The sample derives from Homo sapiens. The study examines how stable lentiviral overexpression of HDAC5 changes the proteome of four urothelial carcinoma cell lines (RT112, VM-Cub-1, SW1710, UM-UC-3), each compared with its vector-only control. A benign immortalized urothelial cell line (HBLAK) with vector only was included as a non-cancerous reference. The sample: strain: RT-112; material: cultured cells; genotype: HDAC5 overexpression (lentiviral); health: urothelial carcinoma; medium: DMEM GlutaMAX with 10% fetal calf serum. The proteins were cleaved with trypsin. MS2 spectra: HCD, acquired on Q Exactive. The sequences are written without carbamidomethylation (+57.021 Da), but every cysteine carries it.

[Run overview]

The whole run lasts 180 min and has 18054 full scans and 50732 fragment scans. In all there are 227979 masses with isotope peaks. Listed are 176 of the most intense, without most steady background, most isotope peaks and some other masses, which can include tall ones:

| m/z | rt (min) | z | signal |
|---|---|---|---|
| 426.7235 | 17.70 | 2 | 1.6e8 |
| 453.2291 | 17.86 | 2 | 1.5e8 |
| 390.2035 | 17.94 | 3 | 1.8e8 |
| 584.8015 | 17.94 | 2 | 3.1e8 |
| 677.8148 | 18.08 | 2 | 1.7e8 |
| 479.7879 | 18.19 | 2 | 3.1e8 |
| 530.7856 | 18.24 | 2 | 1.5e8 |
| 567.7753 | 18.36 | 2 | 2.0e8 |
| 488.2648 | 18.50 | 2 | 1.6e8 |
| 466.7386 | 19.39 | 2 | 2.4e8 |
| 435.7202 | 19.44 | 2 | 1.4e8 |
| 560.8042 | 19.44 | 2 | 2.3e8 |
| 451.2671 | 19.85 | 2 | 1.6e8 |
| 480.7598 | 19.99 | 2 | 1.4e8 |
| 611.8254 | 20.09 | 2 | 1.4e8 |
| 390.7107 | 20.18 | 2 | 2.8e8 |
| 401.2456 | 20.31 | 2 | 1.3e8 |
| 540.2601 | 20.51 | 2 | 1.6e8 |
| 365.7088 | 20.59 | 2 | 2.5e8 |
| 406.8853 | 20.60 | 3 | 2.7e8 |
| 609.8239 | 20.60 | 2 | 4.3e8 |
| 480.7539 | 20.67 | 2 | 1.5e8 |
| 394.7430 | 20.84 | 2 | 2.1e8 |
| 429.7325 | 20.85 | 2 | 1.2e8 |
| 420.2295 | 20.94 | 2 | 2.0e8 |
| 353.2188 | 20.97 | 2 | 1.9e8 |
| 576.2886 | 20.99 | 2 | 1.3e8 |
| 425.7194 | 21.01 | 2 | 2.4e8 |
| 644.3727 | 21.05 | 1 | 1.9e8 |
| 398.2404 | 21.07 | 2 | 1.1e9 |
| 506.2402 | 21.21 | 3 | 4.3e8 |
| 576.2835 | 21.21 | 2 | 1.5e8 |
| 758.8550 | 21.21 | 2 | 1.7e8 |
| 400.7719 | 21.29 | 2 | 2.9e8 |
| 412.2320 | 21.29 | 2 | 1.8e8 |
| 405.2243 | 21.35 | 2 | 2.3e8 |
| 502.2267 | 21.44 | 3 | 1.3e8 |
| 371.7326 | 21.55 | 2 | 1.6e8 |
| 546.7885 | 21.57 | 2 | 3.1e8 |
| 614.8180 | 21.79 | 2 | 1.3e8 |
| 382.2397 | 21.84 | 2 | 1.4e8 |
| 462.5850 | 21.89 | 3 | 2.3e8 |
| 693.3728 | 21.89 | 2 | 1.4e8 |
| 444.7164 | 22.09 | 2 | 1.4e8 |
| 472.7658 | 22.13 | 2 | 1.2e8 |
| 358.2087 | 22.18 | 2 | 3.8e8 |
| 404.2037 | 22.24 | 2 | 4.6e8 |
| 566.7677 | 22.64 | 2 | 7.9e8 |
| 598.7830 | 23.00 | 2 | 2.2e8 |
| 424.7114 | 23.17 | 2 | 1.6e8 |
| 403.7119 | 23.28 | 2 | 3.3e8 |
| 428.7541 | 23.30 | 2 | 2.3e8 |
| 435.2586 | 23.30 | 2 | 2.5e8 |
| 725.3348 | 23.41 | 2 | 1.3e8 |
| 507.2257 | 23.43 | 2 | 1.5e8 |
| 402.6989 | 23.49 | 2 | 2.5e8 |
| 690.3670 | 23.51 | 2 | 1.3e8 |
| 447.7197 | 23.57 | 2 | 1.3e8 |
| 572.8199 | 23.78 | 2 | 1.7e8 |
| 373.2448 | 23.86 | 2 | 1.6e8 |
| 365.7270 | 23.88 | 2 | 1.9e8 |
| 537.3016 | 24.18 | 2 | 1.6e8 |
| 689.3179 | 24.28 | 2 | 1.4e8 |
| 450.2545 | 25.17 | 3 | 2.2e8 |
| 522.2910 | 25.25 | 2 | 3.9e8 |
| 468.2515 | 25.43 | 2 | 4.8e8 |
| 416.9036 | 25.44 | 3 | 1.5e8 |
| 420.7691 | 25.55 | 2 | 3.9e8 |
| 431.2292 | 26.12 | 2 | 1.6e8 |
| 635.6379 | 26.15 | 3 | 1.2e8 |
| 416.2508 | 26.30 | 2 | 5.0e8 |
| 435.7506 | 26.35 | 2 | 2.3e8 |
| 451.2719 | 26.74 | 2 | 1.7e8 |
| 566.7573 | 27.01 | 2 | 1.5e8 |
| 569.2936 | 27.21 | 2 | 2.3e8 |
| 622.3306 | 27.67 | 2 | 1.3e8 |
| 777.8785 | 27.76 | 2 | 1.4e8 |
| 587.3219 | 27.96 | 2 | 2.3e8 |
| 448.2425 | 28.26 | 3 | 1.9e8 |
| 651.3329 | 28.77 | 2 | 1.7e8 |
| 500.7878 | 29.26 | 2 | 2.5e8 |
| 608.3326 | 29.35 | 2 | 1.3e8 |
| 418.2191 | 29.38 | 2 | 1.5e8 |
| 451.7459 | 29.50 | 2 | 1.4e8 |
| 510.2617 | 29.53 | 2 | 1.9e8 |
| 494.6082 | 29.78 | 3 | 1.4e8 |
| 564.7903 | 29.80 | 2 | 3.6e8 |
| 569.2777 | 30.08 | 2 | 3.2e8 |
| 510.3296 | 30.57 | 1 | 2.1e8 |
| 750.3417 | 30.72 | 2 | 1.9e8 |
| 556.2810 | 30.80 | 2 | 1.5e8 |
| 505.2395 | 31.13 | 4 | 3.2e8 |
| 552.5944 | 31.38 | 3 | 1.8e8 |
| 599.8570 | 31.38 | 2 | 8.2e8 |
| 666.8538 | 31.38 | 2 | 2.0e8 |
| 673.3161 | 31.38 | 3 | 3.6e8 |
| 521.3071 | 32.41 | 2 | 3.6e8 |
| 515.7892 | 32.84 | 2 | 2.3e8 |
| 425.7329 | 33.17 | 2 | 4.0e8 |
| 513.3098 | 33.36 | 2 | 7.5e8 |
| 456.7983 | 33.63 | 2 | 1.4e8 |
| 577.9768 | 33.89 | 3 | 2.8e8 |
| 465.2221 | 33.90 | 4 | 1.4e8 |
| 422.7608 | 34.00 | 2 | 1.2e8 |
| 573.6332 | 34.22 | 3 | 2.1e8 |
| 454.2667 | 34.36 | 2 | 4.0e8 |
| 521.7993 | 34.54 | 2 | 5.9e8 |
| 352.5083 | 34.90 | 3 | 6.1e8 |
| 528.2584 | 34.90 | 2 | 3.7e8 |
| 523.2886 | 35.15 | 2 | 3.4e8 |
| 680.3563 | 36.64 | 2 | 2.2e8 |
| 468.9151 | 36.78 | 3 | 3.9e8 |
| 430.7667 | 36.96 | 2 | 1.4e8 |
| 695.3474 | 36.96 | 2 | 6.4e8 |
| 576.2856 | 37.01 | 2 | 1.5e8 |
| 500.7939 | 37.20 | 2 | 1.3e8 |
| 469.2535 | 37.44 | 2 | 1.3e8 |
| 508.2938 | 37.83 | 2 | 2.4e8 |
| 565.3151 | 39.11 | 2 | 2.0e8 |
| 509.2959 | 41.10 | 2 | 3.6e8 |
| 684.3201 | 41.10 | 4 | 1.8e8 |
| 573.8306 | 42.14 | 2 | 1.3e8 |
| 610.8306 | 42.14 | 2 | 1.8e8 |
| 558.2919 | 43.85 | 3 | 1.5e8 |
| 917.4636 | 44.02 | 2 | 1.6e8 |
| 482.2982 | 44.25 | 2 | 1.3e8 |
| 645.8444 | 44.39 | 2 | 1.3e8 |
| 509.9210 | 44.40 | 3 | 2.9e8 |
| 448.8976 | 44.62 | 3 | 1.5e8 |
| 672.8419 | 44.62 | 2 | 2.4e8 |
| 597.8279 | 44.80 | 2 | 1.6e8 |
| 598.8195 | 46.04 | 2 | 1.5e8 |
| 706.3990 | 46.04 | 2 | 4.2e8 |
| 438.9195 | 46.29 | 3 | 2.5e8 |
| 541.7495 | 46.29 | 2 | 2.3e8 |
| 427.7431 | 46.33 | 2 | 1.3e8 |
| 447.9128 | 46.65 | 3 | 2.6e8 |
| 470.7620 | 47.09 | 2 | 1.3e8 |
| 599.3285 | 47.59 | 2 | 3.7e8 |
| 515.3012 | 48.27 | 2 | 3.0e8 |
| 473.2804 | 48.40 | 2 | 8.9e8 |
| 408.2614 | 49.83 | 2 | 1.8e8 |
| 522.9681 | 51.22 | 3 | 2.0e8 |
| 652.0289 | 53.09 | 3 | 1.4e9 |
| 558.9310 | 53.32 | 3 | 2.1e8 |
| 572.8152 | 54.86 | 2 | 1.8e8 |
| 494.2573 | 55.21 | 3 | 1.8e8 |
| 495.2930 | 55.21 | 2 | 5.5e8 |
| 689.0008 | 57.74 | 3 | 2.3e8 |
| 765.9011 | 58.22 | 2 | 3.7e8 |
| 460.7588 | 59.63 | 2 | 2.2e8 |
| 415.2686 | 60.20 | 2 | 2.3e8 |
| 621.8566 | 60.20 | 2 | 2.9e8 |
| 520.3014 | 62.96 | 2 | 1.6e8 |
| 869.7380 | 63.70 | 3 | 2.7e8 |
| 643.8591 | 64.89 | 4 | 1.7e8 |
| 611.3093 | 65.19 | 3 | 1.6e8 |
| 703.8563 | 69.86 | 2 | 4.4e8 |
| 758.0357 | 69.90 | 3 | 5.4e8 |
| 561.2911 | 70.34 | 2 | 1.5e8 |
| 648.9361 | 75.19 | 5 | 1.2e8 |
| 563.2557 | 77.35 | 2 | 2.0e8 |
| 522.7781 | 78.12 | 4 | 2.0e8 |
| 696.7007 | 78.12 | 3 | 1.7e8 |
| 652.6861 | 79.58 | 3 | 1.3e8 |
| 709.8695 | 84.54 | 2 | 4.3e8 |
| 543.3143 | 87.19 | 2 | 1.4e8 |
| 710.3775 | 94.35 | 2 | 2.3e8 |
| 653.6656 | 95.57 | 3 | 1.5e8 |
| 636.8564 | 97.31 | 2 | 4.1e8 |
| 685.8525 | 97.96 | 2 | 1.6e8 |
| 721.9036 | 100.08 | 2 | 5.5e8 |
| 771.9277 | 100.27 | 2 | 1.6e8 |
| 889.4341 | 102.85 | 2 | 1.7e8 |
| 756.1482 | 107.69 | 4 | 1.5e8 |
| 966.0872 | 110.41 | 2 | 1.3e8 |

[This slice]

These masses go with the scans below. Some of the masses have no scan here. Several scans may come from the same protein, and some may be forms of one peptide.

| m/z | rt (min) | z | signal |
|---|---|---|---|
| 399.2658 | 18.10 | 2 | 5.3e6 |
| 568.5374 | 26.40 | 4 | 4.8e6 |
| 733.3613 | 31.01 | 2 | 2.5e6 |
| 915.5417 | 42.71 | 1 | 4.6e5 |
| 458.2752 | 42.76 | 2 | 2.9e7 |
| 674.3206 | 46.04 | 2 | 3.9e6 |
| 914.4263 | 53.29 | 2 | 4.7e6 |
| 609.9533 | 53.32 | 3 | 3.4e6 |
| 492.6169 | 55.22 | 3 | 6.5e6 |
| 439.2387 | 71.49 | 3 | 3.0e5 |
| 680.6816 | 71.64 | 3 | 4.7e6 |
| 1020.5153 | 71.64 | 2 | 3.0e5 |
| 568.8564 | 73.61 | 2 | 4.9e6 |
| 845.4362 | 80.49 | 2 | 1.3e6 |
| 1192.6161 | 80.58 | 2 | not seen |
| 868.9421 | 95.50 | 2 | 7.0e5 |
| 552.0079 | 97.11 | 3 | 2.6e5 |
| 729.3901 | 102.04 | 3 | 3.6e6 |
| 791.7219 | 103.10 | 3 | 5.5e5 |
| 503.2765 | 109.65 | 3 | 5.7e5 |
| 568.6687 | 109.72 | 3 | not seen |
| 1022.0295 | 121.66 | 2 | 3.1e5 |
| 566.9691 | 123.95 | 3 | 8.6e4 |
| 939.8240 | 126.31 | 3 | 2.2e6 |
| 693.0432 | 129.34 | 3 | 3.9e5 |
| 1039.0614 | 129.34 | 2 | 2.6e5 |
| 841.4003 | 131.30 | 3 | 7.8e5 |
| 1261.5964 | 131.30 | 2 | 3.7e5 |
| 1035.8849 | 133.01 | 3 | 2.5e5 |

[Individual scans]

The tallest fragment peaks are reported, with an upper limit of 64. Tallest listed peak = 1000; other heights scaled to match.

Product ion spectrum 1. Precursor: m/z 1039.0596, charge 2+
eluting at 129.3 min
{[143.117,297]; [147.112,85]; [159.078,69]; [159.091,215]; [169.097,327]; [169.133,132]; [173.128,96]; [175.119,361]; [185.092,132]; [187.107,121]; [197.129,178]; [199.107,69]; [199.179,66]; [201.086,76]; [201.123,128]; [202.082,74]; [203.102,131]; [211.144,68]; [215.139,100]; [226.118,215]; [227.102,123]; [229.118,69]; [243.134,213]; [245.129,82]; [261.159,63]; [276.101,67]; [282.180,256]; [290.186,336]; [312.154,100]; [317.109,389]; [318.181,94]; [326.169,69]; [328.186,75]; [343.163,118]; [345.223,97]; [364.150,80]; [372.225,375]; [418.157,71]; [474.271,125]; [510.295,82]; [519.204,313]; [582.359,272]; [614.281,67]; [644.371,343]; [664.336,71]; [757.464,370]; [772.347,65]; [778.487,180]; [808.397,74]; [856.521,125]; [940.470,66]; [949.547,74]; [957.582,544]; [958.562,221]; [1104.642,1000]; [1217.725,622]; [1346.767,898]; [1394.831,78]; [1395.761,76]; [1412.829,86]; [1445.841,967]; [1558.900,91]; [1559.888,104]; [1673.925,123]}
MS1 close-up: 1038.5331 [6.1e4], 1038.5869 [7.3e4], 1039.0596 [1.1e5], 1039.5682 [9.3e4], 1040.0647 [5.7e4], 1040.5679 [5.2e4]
Ion assignments: y1 +R = 175.119; y3 +AV = 345.223; y4 +E = 474.271; y6 +GI = 644.371; y7 +L = 757.464; y8 +V = 856.521; y9 +T = 957.582; y10 +F = 1104.642; y11 +I = 1217.725; y12 +E = 1346.767; y13 +V = 1445.841; y14 +I = 1558.900; y15 +D = 1673.925; b2 +TT = 203.102; b5 +SND = 519.204; b2-H2O = 185.092; b6-H2O = 614.281; internal TV-CO = 173.128; internal EA = 201.086; internal TV = 201.123; internal SN = 202.082; internal EI-CO = 215.139; internal DI = 229.118; internal EI = 243.134; internal IF = 261.159; internal SND = 317.109; internal DIV = 328.186; internal NDI = 343.163; internal TSND = 418.157
Candidate: TTSNDIVEIFTVLGIEAVR
Match confidence: 99%

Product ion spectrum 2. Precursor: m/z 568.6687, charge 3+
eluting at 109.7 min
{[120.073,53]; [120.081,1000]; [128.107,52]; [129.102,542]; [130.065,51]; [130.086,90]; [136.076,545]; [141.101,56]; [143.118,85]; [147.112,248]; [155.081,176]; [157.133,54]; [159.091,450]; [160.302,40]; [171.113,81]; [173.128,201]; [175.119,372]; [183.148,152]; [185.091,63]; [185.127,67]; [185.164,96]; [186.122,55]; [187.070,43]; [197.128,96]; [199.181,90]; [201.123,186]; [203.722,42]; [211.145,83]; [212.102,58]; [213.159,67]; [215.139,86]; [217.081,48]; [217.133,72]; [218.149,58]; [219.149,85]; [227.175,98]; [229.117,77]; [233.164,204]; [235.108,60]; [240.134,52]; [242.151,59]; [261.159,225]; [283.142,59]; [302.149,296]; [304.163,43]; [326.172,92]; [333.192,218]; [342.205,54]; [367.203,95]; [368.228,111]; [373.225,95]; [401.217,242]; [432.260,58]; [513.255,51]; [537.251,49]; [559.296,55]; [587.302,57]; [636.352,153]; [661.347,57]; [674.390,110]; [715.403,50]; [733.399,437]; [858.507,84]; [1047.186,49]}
Ion assignments: y1 +K = 147.112; y2 +W = 333.192; y3 +V = 432.260; y5 +GF = 636.352; y6 +P = 733.399; y6 2+ = 367.203; b2 +GK = 186.122; b6 = 674.390; b8 +LA = 858.507; y1-H2O = 129.102; y1-NH3 = 130.086; internal PGF = 302.149; internal GFV = 304.163; internal PGFV = 401.217; Imm-F = 120.081; Imm-W = 159.091
Candidate: GKEFLVLALPGFVWK
Match confidence: 99%

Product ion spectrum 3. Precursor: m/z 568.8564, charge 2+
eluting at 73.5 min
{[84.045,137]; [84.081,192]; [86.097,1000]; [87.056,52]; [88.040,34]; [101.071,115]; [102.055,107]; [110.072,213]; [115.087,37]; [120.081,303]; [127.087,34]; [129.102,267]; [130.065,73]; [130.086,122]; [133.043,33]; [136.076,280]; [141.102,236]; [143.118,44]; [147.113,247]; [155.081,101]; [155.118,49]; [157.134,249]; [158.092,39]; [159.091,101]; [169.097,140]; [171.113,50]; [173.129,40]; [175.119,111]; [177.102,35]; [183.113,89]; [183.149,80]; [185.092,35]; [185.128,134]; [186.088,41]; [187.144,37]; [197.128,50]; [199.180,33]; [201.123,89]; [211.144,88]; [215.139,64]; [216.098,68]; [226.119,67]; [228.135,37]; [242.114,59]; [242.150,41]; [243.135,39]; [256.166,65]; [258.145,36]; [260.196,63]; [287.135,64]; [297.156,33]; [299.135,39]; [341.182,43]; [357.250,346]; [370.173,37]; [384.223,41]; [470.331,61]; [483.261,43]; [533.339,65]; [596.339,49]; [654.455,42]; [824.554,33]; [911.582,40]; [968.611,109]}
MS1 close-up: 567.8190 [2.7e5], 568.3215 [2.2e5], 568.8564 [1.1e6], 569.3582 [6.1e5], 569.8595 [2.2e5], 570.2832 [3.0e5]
Ion assignments: y1 +K = 147.113; y2 +L = 260.196; y3 +P = 357.250; y4 +L = 470.331; y6 +AL = 654.455; y8 +GL = 824.554; y9 +S = 911.582; y10 +G = 968.611; y11 2+ +P = 533.339; b2 +AP = 169.097; b3 +G = 226.119; b5 +SG = 370.173; b6 +L = 483.261; y1-H2O = 129.102; y1-NH3 = 130.086; a2 = 141.102; internal PGS = 242.114; internal GLA = 242.150; internal SGL = 258.145; internal PGSG = 299.135; Imm-K-NH3 = 84.081; Imm-L/I = 86.097
Candidate: APGSGLALLPLK
Match confidence: 99%

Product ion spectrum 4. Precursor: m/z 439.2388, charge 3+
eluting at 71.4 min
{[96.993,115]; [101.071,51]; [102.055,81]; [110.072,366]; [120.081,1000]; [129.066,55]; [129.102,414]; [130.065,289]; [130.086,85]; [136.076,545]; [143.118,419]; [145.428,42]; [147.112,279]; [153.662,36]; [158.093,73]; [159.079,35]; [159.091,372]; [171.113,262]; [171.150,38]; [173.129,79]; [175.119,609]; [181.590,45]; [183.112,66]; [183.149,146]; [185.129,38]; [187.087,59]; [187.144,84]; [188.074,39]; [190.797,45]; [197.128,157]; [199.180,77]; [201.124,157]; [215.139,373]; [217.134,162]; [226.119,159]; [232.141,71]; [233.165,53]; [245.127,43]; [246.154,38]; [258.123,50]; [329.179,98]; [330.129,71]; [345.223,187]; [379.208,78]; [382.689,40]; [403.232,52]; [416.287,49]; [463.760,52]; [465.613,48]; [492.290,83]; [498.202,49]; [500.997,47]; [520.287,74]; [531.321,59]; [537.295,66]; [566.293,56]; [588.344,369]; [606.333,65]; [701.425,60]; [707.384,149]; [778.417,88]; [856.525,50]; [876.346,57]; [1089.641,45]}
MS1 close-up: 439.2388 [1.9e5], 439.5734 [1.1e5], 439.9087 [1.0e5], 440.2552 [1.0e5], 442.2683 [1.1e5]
Ion assignments: y1 +R = 175.119; y2 +A = 246.154; y3 +V = 345.223; y5 +SV = 531.321; y6 +G = 588.344; y7 +I = 701.425; b3 +EEA = 330.129; y1-NH3 = 158.093; b4-H2O = 498.202; a1 = 102.055; Imm-W = 159.091
Candidate: EEAWVIGSVVAR
Match confidence: 99%

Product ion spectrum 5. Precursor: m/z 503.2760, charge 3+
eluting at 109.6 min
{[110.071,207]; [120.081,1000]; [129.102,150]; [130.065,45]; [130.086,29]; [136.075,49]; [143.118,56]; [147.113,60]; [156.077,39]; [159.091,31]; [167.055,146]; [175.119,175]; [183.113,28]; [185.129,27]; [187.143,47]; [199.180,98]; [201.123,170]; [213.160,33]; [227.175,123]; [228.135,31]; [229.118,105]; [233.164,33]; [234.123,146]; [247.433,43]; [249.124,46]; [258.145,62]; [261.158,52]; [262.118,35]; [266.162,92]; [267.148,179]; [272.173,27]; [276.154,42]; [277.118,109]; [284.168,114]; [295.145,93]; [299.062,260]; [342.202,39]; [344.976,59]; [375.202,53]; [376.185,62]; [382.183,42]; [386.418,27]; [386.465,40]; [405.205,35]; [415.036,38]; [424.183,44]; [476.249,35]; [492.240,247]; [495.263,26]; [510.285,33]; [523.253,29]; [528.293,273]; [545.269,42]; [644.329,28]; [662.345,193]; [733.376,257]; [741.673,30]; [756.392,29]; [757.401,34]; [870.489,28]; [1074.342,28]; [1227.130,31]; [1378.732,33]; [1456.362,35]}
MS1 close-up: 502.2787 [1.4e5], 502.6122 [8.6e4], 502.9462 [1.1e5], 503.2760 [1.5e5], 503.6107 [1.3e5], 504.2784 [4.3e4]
Ion assignments: y1 +R = 175.119; y3 +TE = 405.205; y4 +S = 492.240; y6 +GL = 662.345; y7 +A = 733.376; b2 +NF = 262.118; b3 +L = 375.202; b4 +T = 476.249; y6-H2O = 644.329; b5-H2O = 545.269; a2 = 234.123; internal VAG = 228.135; internal GLS = 258.145; Imm-F = 120.081
Candidate: NFLTSLVAGLSTER
Match confidence: 99%

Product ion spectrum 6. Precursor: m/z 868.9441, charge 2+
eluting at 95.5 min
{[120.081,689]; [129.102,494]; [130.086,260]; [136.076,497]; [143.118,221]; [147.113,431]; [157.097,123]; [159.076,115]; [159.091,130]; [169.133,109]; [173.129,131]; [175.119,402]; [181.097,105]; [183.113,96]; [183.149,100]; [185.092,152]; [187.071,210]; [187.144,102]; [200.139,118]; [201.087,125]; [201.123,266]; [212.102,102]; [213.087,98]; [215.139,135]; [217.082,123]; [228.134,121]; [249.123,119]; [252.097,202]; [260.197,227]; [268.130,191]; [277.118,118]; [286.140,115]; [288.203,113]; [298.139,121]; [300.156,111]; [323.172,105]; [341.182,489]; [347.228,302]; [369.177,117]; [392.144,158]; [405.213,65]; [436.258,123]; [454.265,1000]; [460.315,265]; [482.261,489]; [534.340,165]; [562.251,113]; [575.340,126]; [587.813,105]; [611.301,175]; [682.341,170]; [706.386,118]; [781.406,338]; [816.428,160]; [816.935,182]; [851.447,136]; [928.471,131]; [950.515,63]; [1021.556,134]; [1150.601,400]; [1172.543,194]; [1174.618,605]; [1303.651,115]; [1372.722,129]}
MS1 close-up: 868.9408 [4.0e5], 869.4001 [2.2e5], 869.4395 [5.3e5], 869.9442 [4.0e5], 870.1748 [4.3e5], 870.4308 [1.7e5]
Ion assignments: none made
Candidate: unidentified

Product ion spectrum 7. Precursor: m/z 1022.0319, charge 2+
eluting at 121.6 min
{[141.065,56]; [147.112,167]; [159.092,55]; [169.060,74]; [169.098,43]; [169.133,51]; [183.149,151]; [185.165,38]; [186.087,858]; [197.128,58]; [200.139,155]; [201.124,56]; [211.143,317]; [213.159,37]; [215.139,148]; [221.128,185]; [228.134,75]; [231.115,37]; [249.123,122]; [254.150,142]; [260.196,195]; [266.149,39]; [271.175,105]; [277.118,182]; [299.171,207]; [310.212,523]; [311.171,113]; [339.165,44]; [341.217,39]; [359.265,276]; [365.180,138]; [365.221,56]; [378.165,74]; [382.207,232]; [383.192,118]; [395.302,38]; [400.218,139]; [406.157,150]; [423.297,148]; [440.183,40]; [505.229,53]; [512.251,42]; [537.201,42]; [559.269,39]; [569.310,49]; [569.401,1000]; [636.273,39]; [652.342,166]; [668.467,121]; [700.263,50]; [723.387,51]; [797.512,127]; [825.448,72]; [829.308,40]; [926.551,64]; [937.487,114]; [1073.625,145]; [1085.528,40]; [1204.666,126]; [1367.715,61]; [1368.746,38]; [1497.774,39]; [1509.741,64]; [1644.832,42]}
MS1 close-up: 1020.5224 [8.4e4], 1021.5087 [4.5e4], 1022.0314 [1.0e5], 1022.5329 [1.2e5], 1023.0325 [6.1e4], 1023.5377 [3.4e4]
Ion assignments: y1 +K = 147.112; y2 +I = 260.196; y3 +V = 359.265; y5 +PI = 569.401; y6 +V = 668.467; y7 +E = 797.512; y8 +E = 926.551; y9 +F = 1073.625; y10 +M = 1204.666; y11 +Y = 1367.715; b2 +AN = 186.087; b3 +I = 299.171; b4 +T = 400.218; b2-NH3 = 169.060; b4-H2O = 382.207; b4-NH3 = 383.192; a3 = 271.175; internal VP-CO = 169.133; internal PI-CO = 183.149; internal IV-CO = 185.165; internal VP = 197.128; internal NI-CO = 200.139; internal PI = 211.143; internal IV = 213.159; internal IT = 215.139; internal TF-CO = 221.128; internal NI = 228.134; internal TF-H2O = 231.115; internal TF = 249.123; internal FE = 277.118; internal VPI = 310.212; internal TFE = 378.165; internal FEE = 406.157; internal PIVI = 423.297; internal FEY = 440.183; internal FEEV = 505.229; internal MFEE = 537.201
Candidate: ANITFEYMFEEVPIVIK
Match confidence: 99%

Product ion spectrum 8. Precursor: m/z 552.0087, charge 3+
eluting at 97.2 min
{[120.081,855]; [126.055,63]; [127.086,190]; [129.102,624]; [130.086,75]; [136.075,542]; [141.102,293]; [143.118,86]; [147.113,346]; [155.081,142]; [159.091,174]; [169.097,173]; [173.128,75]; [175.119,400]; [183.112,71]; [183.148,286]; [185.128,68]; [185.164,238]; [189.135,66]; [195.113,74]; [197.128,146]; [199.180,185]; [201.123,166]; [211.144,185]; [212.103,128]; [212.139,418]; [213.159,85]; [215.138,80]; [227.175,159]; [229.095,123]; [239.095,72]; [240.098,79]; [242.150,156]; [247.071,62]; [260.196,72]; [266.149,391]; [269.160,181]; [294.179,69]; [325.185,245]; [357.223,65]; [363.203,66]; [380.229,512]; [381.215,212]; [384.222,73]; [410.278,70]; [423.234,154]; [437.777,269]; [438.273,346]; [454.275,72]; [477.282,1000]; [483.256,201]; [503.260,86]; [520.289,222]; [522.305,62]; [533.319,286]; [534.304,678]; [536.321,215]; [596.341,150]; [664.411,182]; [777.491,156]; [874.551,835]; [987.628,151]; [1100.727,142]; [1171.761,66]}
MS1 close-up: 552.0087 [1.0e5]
Compared with scan 3, the neutral mass is about 517.31 Da heavier. The peaks in common include that scan's b2 and b6. Shifted by that mass: scan 3's y1 to 664.411 (y5 here), y2 to 777.491 (y6 here), y3 to 874.551 (y7 here), y4 to 987.628 (y8 here), y6 to 1171.761 (y10 here).
Ion assignments: y1 +R = 175.119; y3 +TF = 423.234; y4 +I = 536.321; y5 +K = 664.411; y6 +L = 777.491; y7 +P = 874.551; y7 2+ = 437.777; y8 +L = 987.628; y9 +L = 1100.727; y10 +A = 1171.761; b2 +AP = 169.097; b6 = 483.256; a2 = 141.102; internal GLA = 242.150; Imm-F = 120.081
Candidate: APGSGLALLPLKITFR
Match confidence: 99%

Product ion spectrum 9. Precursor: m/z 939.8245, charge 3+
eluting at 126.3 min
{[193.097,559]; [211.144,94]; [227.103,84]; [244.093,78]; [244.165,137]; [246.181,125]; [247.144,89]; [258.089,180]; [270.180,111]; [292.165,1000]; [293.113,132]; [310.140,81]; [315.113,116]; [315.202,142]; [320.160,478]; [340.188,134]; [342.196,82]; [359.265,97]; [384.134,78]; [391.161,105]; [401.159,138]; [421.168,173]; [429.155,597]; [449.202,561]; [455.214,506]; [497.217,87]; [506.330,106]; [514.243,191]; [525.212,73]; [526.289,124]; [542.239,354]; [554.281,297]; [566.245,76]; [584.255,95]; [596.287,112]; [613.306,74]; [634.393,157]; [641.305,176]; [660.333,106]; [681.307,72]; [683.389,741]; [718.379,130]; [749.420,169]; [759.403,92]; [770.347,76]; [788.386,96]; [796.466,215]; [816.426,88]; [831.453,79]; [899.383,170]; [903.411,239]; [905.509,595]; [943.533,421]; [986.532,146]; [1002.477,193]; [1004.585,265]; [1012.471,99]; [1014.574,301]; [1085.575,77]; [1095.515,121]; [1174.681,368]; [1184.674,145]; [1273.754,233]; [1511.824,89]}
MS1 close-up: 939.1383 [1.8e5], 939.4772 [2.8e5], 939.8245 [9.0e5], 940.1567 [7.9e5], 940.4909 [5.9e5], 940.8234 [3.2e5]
Ion assignments: y7 = 683.389; y7 2+ = 342.196; y8 +L = 796.466; y9 +F = 943.533; y10 +A = 1014.574; y12 +GL = 1184.674; y15 +PET = 1511.824; b2 +YE = 293.113; b3 +Q = 421.168; b6 +LLA = 718.379; b7 +L = 831.453
Candidate: YEQLLALCVTDPETGLAFLPLSGGPR
Match confidence: 90%

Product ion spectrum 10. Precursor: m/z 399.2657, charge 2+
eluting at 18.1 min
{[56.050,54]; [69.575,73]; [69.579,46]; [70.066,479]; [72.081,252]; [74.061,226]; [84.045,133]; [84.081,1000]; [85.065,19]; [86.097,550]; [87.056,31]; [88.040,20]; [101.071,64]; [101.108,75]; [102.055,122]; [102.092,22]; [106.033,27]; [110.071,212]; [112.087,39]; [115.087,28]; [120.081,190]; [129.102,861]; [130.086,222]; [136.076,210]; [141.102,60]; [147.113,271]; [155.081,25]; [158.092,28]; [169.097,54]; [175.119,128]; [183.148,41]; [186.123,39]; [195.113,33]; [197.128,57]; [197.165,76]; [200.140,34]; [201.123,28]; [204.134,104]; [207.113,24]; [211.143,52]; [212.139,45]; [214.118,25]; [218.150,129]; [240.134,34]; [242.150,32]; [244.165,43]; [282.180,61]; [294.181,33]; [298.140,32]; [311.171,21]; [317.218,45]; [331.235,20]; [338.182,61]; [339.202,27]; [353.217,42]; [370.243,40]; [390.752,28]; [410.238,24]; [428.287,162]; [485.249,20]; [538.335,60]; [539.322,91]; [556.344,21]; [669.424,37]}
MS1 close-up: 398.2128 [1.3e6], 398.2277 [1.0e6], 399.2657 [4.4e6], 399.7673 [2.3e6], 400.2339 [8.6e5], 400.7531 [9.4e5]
Ion assignments: y1 +K = 147.113; y2 +A = 218.150; y3 +L = 331.235; y4 +P = 428.287; y5 +Q = 556.344; y6 +I = 669.424; b3 +KIQ = 370.243; y1-H2O = 129.102; y1-NH3 = 130.086; y2-H2O = 200.140; y2-NH3 = 201.123; y5-NH3 = 539.322; b3-NH3 = 353.217; b5-NH3 2+ = 282.180; a1 = 101.108; parent-NH3 2+ = 390.752; internal IQP = 339.202; internal QPLA = 410.238; Imm-P = 70.066; Imm-Q-NH3 = 84.045; Imm-K-NH3 = 84.081; Imm-L/I = 86.097; Imm-Q = 101.071
Candidate: KIQPLAK
Match confidence: 99%

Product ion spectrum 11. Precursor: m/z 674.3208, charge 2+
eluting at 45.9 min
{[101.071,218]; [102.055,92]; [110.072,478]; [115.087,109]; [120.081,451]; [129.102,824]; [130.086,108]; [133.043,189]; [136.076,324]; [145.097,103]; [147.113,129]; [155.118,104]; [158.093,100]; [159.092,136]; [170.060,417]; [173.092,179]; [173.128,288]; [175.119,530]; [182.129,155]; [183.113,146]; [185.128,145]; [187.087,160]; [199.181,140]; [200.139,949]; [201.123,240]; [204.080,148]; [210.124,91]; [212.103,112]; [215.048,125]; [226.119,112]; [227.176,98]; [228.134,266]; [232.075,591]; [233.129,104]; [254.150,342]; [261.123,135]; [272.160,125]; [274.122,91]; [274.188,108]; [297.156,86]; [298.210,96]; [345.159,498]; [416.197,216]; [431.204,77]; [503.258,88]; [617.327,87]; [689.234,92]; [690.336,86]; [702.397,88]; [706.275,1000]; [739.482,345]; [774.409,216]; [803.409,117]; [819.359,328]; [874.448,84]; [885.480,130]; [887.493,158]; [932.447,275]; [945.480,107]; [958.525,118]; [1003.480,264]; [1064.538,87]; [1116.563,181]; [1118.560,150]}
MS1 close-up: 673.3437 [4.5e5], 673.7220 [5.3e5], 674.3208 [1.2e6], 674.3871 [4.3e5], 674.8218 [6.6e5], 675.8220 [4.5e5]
Ion assignments: y1 +R = 175.119; y5 = 706.275; y6 +L = 819.359; y7 +L = 932.447; y8 +A = 1003.480; y9 +L = 1116.563; b2 +AC = 232.075; b3 +L = 345.159; b4 +A = 416.197; y1-NH3 = 158.093; a2 = 204.080; internal LAL = 298.210; Imm-C(cam) = 133.043
Candidate: ACLALLPCCNR
Match confidence: 99%

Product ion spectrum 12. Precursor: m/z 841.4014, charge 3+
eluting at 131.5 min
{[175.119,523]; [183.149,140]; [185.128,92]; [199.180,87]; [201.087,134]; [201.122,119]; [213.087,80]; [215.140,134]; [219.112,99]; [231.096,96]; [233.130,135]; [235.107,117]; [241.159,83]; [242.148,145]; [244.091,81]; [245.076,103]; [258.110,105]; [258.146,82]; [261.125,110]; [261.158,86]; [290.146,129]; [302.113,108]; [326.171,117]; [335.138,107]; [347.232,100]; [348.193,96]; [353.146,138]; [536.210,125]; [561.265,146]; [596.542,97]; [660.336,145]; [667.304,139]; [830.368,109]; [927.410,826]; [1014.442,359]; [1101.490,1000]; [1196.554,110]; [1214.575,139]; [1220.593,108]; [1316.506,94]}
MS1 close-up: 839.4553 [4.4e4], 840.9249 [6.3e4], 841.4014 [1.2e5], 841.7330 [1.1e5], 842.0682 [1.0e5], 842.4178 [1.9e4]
Ion assignments: y1 +R = 175.119; y2 +D = 290.146; y5 +FTE = 667.304; y6 +Y = 830.368; y8 +SP = 1014.442; y9 +S = 1101.490; y10 +L = 1214.575; b2 +FA = 219.112; b5 +DQV = 561.265; b6 +V = 660.336; y10-H2O = 1196.554; internal LS = 201.122; internal TE-H2O = 213.087; internal TE = 231.096; internal PY-CO = 233.130; internal SF = 235.107; internal DQ = 244.091; internal ED = 245.076; internal PY = 261.125; internal WD = 302.113; internal SFWD = 536.210
Candidate: FADQVVSFWDLLSSPYFTEDR
Match confidence: 99%

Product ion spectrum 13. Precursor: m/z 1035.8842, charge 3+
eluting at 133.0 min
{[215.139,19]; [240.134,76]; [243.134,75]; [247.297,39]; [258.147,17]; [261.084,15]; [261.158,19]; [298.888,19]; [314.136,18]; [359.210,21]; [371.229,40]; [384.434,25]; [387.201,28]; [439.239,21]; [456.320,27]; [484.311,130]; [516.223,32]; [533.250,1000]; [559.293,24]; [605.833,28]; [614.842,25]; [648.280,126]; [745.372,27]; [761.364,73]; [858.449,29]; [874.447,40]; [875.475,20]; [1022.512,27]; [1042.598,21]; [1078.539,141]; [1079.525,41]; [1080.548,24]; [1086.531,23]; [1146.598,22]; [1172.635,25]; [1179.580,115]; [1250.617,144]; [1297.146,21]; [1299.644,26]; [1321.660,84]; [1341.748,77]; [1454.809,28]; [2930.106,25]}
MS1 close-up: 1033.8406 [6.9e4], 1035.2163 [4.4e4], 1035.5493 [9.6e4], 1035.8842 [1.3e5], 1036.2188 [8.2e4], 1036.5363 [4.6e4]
Ion assignments: y4 = 533.250; y5 +D = 648.280; y6 +L = 761.364; y7 +L = 874.447; y9 +GF = 1078.539; y10 +T = 1179.580; y11 +A = 1250.617; y12 +A = 1321.660; b2 +KE = 258.147; b3 +L = 371.229; b4 +I = 484.311; b10 = 1042.598; b11 2+ +W = 614.842; b12 +L = 1341.748; y4-NH3 = 516.223; y18-H2O 2+ = 1022.512; b2-H2O = 240.134; b11-H2O 2+ = 605.833; a4 = 456.320; internal EL-CO = 215.139; internal EL = 243.134; internal PAAF = 387.201
Candidate: KELIPAAFATWLLEAQAATGFLLDPCTR with an M+2 precursor
Match confidence: 95%

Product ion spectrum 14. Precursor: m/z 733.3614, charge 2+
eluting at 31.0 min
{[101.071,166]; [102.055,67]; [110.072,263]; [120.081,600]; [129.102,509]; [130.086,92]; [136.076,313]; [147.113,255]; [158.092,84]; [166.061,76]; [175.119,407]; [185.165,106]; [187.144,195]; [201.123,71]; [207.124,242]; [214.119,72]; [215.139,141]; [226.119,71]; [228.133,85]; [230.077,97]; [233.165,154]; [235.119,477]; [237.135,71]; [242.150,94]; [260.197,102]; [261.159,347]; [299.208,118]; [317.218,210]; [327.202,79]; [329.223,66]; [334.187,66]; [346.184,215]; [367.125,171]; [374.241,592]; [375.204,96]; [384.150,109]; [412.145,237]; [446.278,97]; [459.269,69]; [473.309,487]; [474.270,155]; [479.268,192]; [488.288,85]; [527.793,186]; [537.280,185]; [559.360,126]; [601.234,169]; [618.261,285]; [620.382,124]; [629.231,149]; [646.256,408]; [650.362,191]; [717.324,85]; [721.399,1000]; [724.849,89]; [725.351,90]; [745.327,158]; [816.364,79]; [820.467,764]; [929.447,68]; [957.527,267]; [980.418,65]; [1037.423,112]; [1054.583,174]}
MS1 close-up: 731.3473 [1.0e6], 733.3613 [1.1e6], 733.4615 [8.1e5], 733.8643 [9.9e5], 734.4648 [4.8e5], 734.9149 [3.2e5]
Ion assignments: y1 +R = 175.119; y4 +YQA = 537.280; y5 +L = 650.362; y6 +A = 721.399; y7 +V = 820.467; y8 +H = 957.527; y8 2+ = 479.268; y9 +P = 1054.583; y9 2+ = 527.793; b4 = 412.145; b6 +PH = 646.256; b7 +V = 745.327; b8 +A = 816.364; b9 +L = 929.447; y1-NH3 = 158.092; b6-NH3 = 629.231; a4 = 384.150; a6 = 618.261; parent-NH3 2+ = 724.849; internal PH-CO = 207.124; internal DN = 230.077; internal PH = 235.119; internal HV = 237.135; internal PHV = 334.187; Imm-Q = 101.071; Imm-H = 110.072; Imm-Y = 136.076; parent-NH3 2+ 13C = 725.351
Candidate: (-17.03)-QADNPHVALYQAR
Match confidence: 99%

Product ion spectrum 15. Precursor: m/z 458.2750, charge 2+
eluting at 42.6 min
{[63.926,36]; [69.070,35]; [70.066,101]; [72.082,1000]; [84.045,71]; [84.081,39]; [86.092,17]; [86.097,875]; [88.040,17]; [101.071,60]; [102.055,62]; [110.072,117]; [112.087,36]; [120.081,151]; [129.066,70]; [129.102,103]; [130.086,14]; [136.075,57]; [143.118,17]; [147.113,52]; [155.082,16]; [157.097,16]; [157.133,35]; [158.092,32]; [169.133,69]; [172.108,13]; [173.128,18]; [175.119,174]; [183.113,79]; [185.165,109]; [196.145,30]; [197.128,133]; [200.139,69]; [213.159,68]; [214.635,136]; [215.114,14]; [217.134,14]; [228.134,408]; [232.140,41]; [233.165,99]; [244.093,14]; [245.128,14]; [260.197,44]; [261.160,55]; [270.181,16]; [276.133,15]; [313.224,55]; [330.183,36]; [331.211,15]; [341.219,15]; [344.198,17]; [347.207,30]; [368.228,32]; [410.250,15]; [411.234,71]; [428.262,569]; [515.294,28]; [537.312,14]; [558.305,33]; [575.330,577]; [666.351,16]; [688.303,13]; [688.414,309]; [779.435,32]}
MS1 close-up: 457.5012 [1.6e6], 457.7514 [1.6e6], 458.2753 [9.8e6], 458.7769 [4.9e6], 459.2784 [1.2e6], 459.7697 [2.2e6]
Ion assignments: y1 +R = 175.119; y2 +G = 232.140; y3 +V = 331.211; y4 +P = 428.262; y4 2+ = 214.635; y5 +F = 575.330; y6 +I = 688.414; b2 +AG = 129.066; b3 +V = 228.134; b4 +I = 341.219; y1-NH3 = 158.092; y2-NH3 = 215.114; y4-H2O = 410.250; y4-NH3 = 411.234; y5-NH3 = 558.305; a2 = 101.071; a3 = 200.139; a4 = 313.224; internal GV-CO = 129.102; internal GV = 157.097; internal PV-CO = 169.133; internal VI-CO = 185.165; internal PV = 197.128; internal VI = 213.159; internal FP-CO = 217.134; internal IF-CO = 233.165; internal FP = 245.128; internal IF = 261.160; internal GVI = 270.181; internal FPV = 344.198; Imm-P = 70.066; Imm-V = 72.082; Imm-L/I = 86.097; Imm-R-NH3 = 112.087; Imm-F = 120.081
Candidate: AGVIFPVGR
Match confidence: 99%

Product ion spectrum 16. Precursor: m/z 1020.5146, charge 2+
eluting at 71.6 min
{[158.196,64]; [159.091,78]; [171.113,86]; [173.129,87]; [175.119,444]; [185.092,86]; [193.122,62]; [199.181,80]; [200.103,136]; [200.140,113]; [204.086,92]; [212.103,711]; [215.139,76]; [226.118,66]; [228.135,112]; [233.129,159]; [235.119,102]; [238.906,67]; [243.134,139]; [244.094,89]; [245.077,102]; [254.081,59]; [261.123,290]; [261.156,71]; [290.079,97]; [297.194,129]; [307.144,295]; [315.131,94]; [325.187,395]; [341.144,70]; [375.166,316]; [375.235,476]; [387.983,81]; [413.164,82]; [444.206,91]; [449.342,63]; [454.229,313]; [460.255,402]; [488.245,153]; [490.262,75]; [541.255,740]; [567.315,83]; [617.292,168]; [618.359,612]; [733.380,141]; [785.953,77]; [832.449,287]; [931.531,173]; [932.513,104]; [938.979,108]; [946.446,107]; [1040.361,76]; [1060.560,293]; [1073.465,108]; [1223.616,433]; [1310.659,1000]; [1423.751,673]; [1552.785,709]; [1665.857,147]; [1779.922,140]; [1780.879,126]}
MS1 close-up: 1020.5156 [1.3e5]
Ion assignments: y1 +R = 175.119; y3 +SI = 375.235; y4 +D = 490.262; y5 +K = 618.359; y6 +D = 733.380; y7 +V = 832.449; y8 +V = 931.531; y9 +E = 1060.560; y10 +Y = 1223.616; y11 +S = 1310.659; y12 +L = 1423.751; y13 +E = 1552.785; y14 +I = 1665.857; y15 +N = 1779.922; y16 2+ +P = 938.979; b2 +YP = 261.123; b3 +N = 375.166; b4 +I = 488.245; b5 +E = 617.292; a2 = 233.129; a4 = 460.255; internal NI-CO = 200.140; internal PN = 212.103; internal IE-CO = 215.139; internal NI = 228.135; internal IE = 243.134; internal PNI = 325.187; internal PNIE = 454.229; internal PNIEL = 567.315
Candidate: YPNIELSYEVVDKDSIR
Match confidence: 99%

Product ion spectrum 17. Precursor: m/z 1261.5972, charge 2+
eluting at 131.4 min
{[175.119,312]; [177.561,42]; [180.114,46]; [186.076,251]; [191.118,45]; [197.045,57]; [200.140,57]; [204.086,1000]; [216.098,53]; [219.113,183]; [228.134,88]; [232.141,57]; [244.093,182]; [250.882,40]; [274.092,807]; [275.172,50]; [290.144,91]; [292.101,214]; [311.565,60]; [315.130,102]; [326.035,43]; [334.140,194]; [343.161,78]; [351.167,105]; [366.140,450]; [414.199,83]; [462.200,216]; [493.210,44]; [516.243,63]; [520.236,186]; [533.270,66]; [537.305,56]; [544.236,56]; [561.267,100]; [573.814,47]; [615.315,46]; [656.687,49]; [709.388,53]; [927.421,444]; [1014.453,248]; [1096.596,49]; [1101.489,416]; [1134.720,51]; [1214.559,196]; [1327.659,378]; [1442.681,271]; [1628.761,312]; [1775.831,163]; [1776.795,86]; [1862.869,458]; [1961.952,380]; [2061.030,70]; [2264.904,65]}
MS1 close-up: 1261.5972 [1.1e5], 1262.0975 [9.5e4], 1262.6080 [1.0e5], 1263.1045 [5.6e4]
Same neutral mass as scan 12, in a different charge state and at about the same time. Shared peaks include that scan's b2, b5, y1, y2, y8, y9 and y10.
Ion assignments: y1 +R = 175.119; y2 +D = 290.144; y4 +TE = 520.236; y7 +PYF = 927.421; y8 +S = 1014.453; y9 +S = 1101.489; y10 +L = 1214.559; y11 +L = 1327.659; y12 +D = 1442.681; y13 +W = 1628.761; y14 +F = 1775.831; y15 +S = 1862.869; b2 +FA = 219.113; b3 +D = 334.140; b4 +Q = 462.200; b5 +V = 561.267; b5-NH3 = 544.236; a2 = 191.118; a5 = 533.270; internal QV-CO = 200.140; internal DQ-CO = 216.098; internal QV = 228.134; internal DQ = 244.093; internal ADQ = 315.130; internal DQV = 343.161; internal ADQV = 414.199
Candidate: FADQVVSFWDLLSSPYFTEDR
Match confidence: 99%

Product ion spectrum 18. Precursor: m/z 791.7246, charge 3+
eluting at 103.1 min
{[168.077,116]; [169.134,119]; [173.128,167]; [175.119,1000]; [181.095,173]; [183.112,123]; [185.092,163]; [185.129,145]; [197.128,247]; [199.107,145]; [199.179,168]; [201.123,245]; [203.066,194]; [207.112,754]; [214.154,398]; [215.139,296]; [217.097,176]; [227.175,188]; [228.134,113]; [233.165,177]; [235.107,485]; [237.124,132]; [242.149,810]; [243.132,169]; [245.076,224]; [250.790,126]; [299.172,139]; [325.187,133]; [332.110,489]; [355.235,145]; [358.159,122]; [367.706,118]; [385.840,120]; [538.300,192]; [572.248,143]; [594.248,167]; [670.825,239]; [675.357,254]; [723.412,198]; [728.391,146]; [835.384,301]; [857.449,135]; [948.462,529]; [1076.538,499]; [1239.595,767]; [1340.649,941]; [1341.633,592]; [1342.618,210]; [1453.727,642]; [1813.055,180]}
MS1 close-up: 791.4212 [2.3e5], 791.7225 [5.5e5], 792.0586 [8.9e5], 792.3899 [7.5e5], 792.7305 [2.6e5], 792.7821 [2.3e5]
Ion assignments: y1 +R = 175.119; y4 +TYV = 538.300; y5 +H = 675.357; y6 +C = 835.384; y7 +L = 948.462; y8 +Q = 1076.538; y9 +Y = 1239.595; y10 +T = 1340.649; y10 2+ = 670.825; y11 +L = 1453.727; b2 +FS = 235.107; b2-H2O = 217.097; a2 = 207.112; internal LT-H2O = 197.128; internal IL-CO = 199.179; internal SD = 203.066; internal LQ-CO = 214.154; internal LT = 215.139; internal IL = 227.175; internal LQ = 242.149; internal EL = 243.132; internal DE = 245.076; internal SDE = 332.110; internal LQI = 355.235; internal DEL = 358.159
Candidate: FSSDELQILTYQLCHTYVR
Match confidence: 99%

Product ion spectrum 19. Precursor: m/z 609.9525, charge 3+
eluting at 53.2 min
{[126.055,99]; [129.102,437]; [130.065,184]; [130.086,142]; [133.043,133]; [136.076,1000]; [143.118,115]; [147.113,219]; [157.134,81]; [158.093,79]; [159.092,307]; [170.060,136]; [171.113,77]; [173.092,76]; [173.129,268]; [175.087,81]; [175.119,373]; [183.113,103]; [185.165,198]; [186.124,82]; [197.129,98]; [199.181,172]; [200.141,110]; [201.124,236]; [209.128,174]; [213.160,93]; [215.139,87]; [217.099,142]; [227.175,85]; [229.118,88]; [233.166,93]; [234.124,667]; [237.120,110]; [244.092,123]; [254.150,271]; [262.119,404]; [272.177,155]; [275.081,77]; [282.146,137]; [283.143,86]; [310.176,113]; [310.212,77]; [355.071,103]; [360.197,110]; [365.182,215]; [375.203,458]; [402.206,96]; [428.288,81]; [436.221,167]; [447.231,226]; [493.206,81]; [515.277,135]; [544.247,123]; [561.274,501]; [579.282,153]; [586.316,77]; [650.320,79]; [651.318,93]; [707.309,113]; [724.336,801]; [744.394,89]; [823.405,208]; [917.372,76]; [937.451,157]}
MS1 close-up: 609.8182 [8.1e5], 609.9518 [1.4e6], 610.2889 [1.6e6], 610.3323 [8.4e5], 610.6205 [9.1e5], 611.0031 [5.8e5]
Ion assignments: y1 +R = 175.119; y3 +GQ = 360.197; y4 +S = 447.231; y5 +N = 561.274; y6 +Y = 724.336; y7 +V = 823.405; y8 +N = 937.451; b2 +NF = 262.119; b3 +I = 375.203; y1-NH3 = 158.093; y5-NH3 = 544.247; y6-NH3 = 707.309; a2 = 234.124; internal IL-CO = 199.181; internal LD-CO = 201.124; internal IL = 227.175; internal LD = 229.118; internal DQ = 244.092; internal CN = 275.081; Imm-C(cam) = 133.043; Imm-Y = 136.076
Candidate: NFILDQCNVYNSGQR
Match confidence: 99%

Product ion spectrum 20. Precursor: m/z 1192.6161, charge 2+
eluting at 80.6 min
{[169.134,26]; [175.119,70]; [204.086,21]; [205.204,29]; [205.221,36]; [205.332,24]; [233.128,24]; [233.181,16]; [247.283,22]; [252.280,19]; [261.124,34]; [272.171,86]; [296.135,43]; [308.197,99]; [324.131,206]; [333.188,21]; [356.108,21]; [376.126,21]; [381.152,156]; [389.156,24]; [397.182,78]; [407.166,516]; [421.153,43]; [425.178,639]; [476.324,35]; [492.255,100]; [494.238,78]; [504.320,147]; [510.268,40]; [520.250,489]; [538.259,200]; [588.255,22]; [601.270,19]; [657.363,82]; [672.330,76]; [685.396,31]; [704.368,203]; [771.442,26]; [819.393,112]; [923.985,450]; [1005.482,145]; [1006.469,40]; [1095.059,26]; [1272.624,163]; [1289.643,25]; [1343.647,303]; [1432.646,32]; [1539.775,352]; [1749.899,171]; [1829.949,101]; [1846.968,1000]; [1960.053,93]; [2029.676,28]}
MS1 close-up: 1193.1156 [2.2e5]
Ion assignments: y1 +R = 175.119; y2 +P = 272.171; y6 = 657.363; y13 = 1343.647; y13 2+ = 672.330; y15 +PV = 1539.775; y17 +PL = 1749.899; y18 +P = 1846.968; y18 2+ = 923.985; y19 +L = 1960.053; b3 +(+42.01)-SGH = 324.131; b4 +T = 425.178; b5 +L = 538.259; y18-NH3 = 1829.949; b4-H2O = 407.166; b5-H2O = 520.250; a3 = 296.135; a4 = 397.182; a5 = 510.268; internal LPP = 308.197; internal PPLPV = 504.320
Candidate: (+42.01)-SGHTLPPLPVPGTNSTEQASVPR
Match confidence: 90%

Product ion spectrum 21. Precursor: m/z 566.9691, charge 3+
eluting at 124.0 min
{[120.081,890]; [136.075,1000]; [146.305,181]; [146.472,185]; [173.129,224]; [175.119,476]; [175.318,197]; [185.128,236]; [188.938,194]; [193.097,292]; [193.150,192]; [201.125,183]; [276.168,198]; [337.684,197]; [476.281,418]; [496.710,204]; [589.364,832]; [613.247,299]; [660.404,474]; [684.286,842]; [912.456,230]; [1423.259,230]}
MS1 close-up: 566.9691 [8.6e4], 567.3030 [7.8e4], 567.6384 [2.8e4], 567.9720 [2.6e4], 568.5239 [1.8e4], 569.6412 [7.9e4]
Ion assignments: y1 +R = 175.119; y2 +T = 276.168; y4 +SI = 476.281; y5 +L = 589.364; y6 +A = 660.404; b6 = 613.247; b7 +A = 684.286; internal LS-CO = 173.129; internal AL = 185.128; internal LS = 201.125
Candidate: DPEAEAALELALSITR
Match confidence: 90%

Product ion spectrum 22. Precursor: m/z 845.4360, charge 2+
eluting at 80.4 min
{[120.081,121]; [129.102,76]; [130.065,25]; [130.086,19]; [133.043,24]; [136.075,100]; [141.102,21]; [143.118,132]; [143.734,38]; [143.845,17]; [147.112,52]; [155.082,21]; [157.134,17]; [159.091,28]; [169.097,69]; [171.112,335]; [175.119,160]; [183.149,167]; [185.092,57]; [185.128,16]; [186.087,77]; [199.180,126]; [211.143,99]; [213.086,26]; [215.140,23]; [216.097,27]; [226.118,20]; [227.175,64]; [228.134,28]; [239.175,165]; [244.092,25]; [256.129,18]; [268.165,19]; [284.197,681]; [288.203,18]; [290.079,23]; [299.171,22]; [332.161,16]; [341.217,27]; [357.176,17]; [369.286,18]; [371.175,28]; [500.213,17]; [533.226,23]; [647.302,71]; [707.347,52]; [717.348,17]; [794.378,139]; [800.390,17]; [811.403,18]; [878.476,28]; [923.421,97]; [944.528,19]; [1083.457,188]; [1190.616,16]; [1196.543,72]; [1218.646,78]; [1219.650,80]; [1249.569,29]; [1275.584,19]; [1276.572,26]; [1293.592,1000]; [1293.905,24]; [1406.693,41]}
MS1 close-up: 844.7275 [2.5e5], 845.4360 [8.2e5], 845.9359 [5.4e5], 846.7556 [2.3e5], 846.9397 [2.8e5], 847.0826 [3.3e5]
Ion assignments: y1 +R = 175.119; y2 +L = 288.203; y6 = 707.347; y7 +S = 794.378; y8 +E = 923.421; y9 +C = 1083.457; y10 +L = 1196.543; y11 +P = 1293.592; y11 2+ = 647.302; y12 +I = 1406.693; b2 +GI = 171.112; b3 +L = 284.197; y9-H2O 2+ = 533.226; y11-H2O = 1275.584; y11-NH3 = 1276.572; b8-H2O = 878.476; a2 = 143.118; internal IP-CO = 183.149; internal IL-CO = 199.180; internal IP = 211.143; internal TL = 215.140; internal IL = 227.175; internal CE = 290.079; internal PLC = 371.175; Imm-C(cam) = 133.043
Candidate: GILIPLCESGTCTLR
Match confidence: 99%

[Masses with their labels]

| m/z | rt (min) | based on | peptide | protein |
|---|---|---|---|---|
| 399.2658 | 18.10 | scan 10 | KIQPLAK | GART |
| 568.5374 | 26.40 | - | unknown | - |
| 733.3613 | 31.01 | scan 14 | (-17.03)-QADNPHVALYQAR | HYOU1 |
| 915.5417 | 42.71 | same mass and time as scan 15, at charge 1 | AGVIFPVGR | MACROH2A1 (or a close relative) |
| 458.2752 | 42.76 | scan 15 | AGVIFPVGR | MACROH2A1 (or a close relative) |
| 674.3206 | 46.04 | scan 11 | ACLALLPCCNR | ITGB4 |
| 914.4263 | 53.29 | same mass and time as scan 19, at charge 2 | NFILDQCNVYNSGQR | HNRNPUL2 |
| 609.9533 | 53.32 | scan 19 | NFILDQCNVYNSGQR | HNRNPUL2 |
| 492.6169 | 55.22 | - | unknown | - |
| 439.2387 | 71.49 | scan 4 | EEAWVIGSVVAR | GART |
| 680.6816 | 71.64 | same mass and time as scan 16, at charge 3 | YPNIELSYEVVDKDSIR | SNRNP200 |
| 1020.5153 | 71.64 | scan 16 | YPNIELSYEVVDKDSIR | SNRNP200 |
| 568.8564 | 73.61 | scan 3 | APGSGLALLPLK | EPPK1 |
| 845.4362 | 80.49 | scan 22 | GILIPLCESGTCTLR | BYSL |
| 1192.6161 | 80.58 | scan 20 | (+42.01)-SGHTLPPLPVPGTNSTEQASVPR | EPPK1 |
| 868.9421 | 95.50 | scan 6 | unknown | - |
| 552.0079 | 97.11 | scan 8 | APGSGLALLPLKITFR | EPPK1 |
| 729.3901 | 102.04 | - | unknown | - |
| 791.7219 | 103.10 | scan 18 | FSSDELQILTYQLCHTYVR | AGO2 |
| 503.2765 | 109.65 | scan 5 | NFLTSLVAGLSTER | LTN1 |
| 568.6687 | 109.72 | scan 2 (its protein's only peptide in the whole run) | GKEFLVLALPGFVWK | HECTD3 (rests on one peptide) |
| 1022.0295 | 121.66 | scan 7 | ANITFEYMFEEVPIVIK | EIF3H |
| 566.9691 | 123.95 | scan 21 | DPEAEAALELALSITR | VARS1 |
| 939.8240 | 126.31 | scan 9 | YEQLLALCVTDPETGLAFLPLSGGPR | EPPK1 |
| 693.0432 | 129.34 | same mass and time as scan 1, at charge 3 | TTSNDIVEIFTVLGIEAVR | POLR2A |
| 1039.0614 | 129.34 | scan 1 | TTSNDIVEIFTVLGIEAVR | POLR2A |
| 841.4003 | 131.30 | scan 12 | FADQVVSFWDLLSSPYFTEDR | EPPK1 |
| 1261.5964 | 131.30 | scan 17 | FADQVVSFWDLLSSPYFTEDR | EPPK1 |
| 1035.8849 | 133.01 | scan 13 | KELIPAAFATWLLEAQAATGFLLDPCTR with an M+2 precursor | EPPK1 |

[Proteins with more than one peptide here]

- Scans 3, 8, 9, 12, 13, 17 and 20: 6 peptides of Epiplakin (EPPK1, P58107). These scans cover residues 2-24, 221-236, 448-473, 1789-1809 and 1919-1946 of its 5088 residues.
- Scans 4 and 10: 2 peptides of Trifunctional purine biosynthetic protein adenosine-3 (GART, P22102). These scans cover residues 453-459 and 758-769 of its 1010 residues.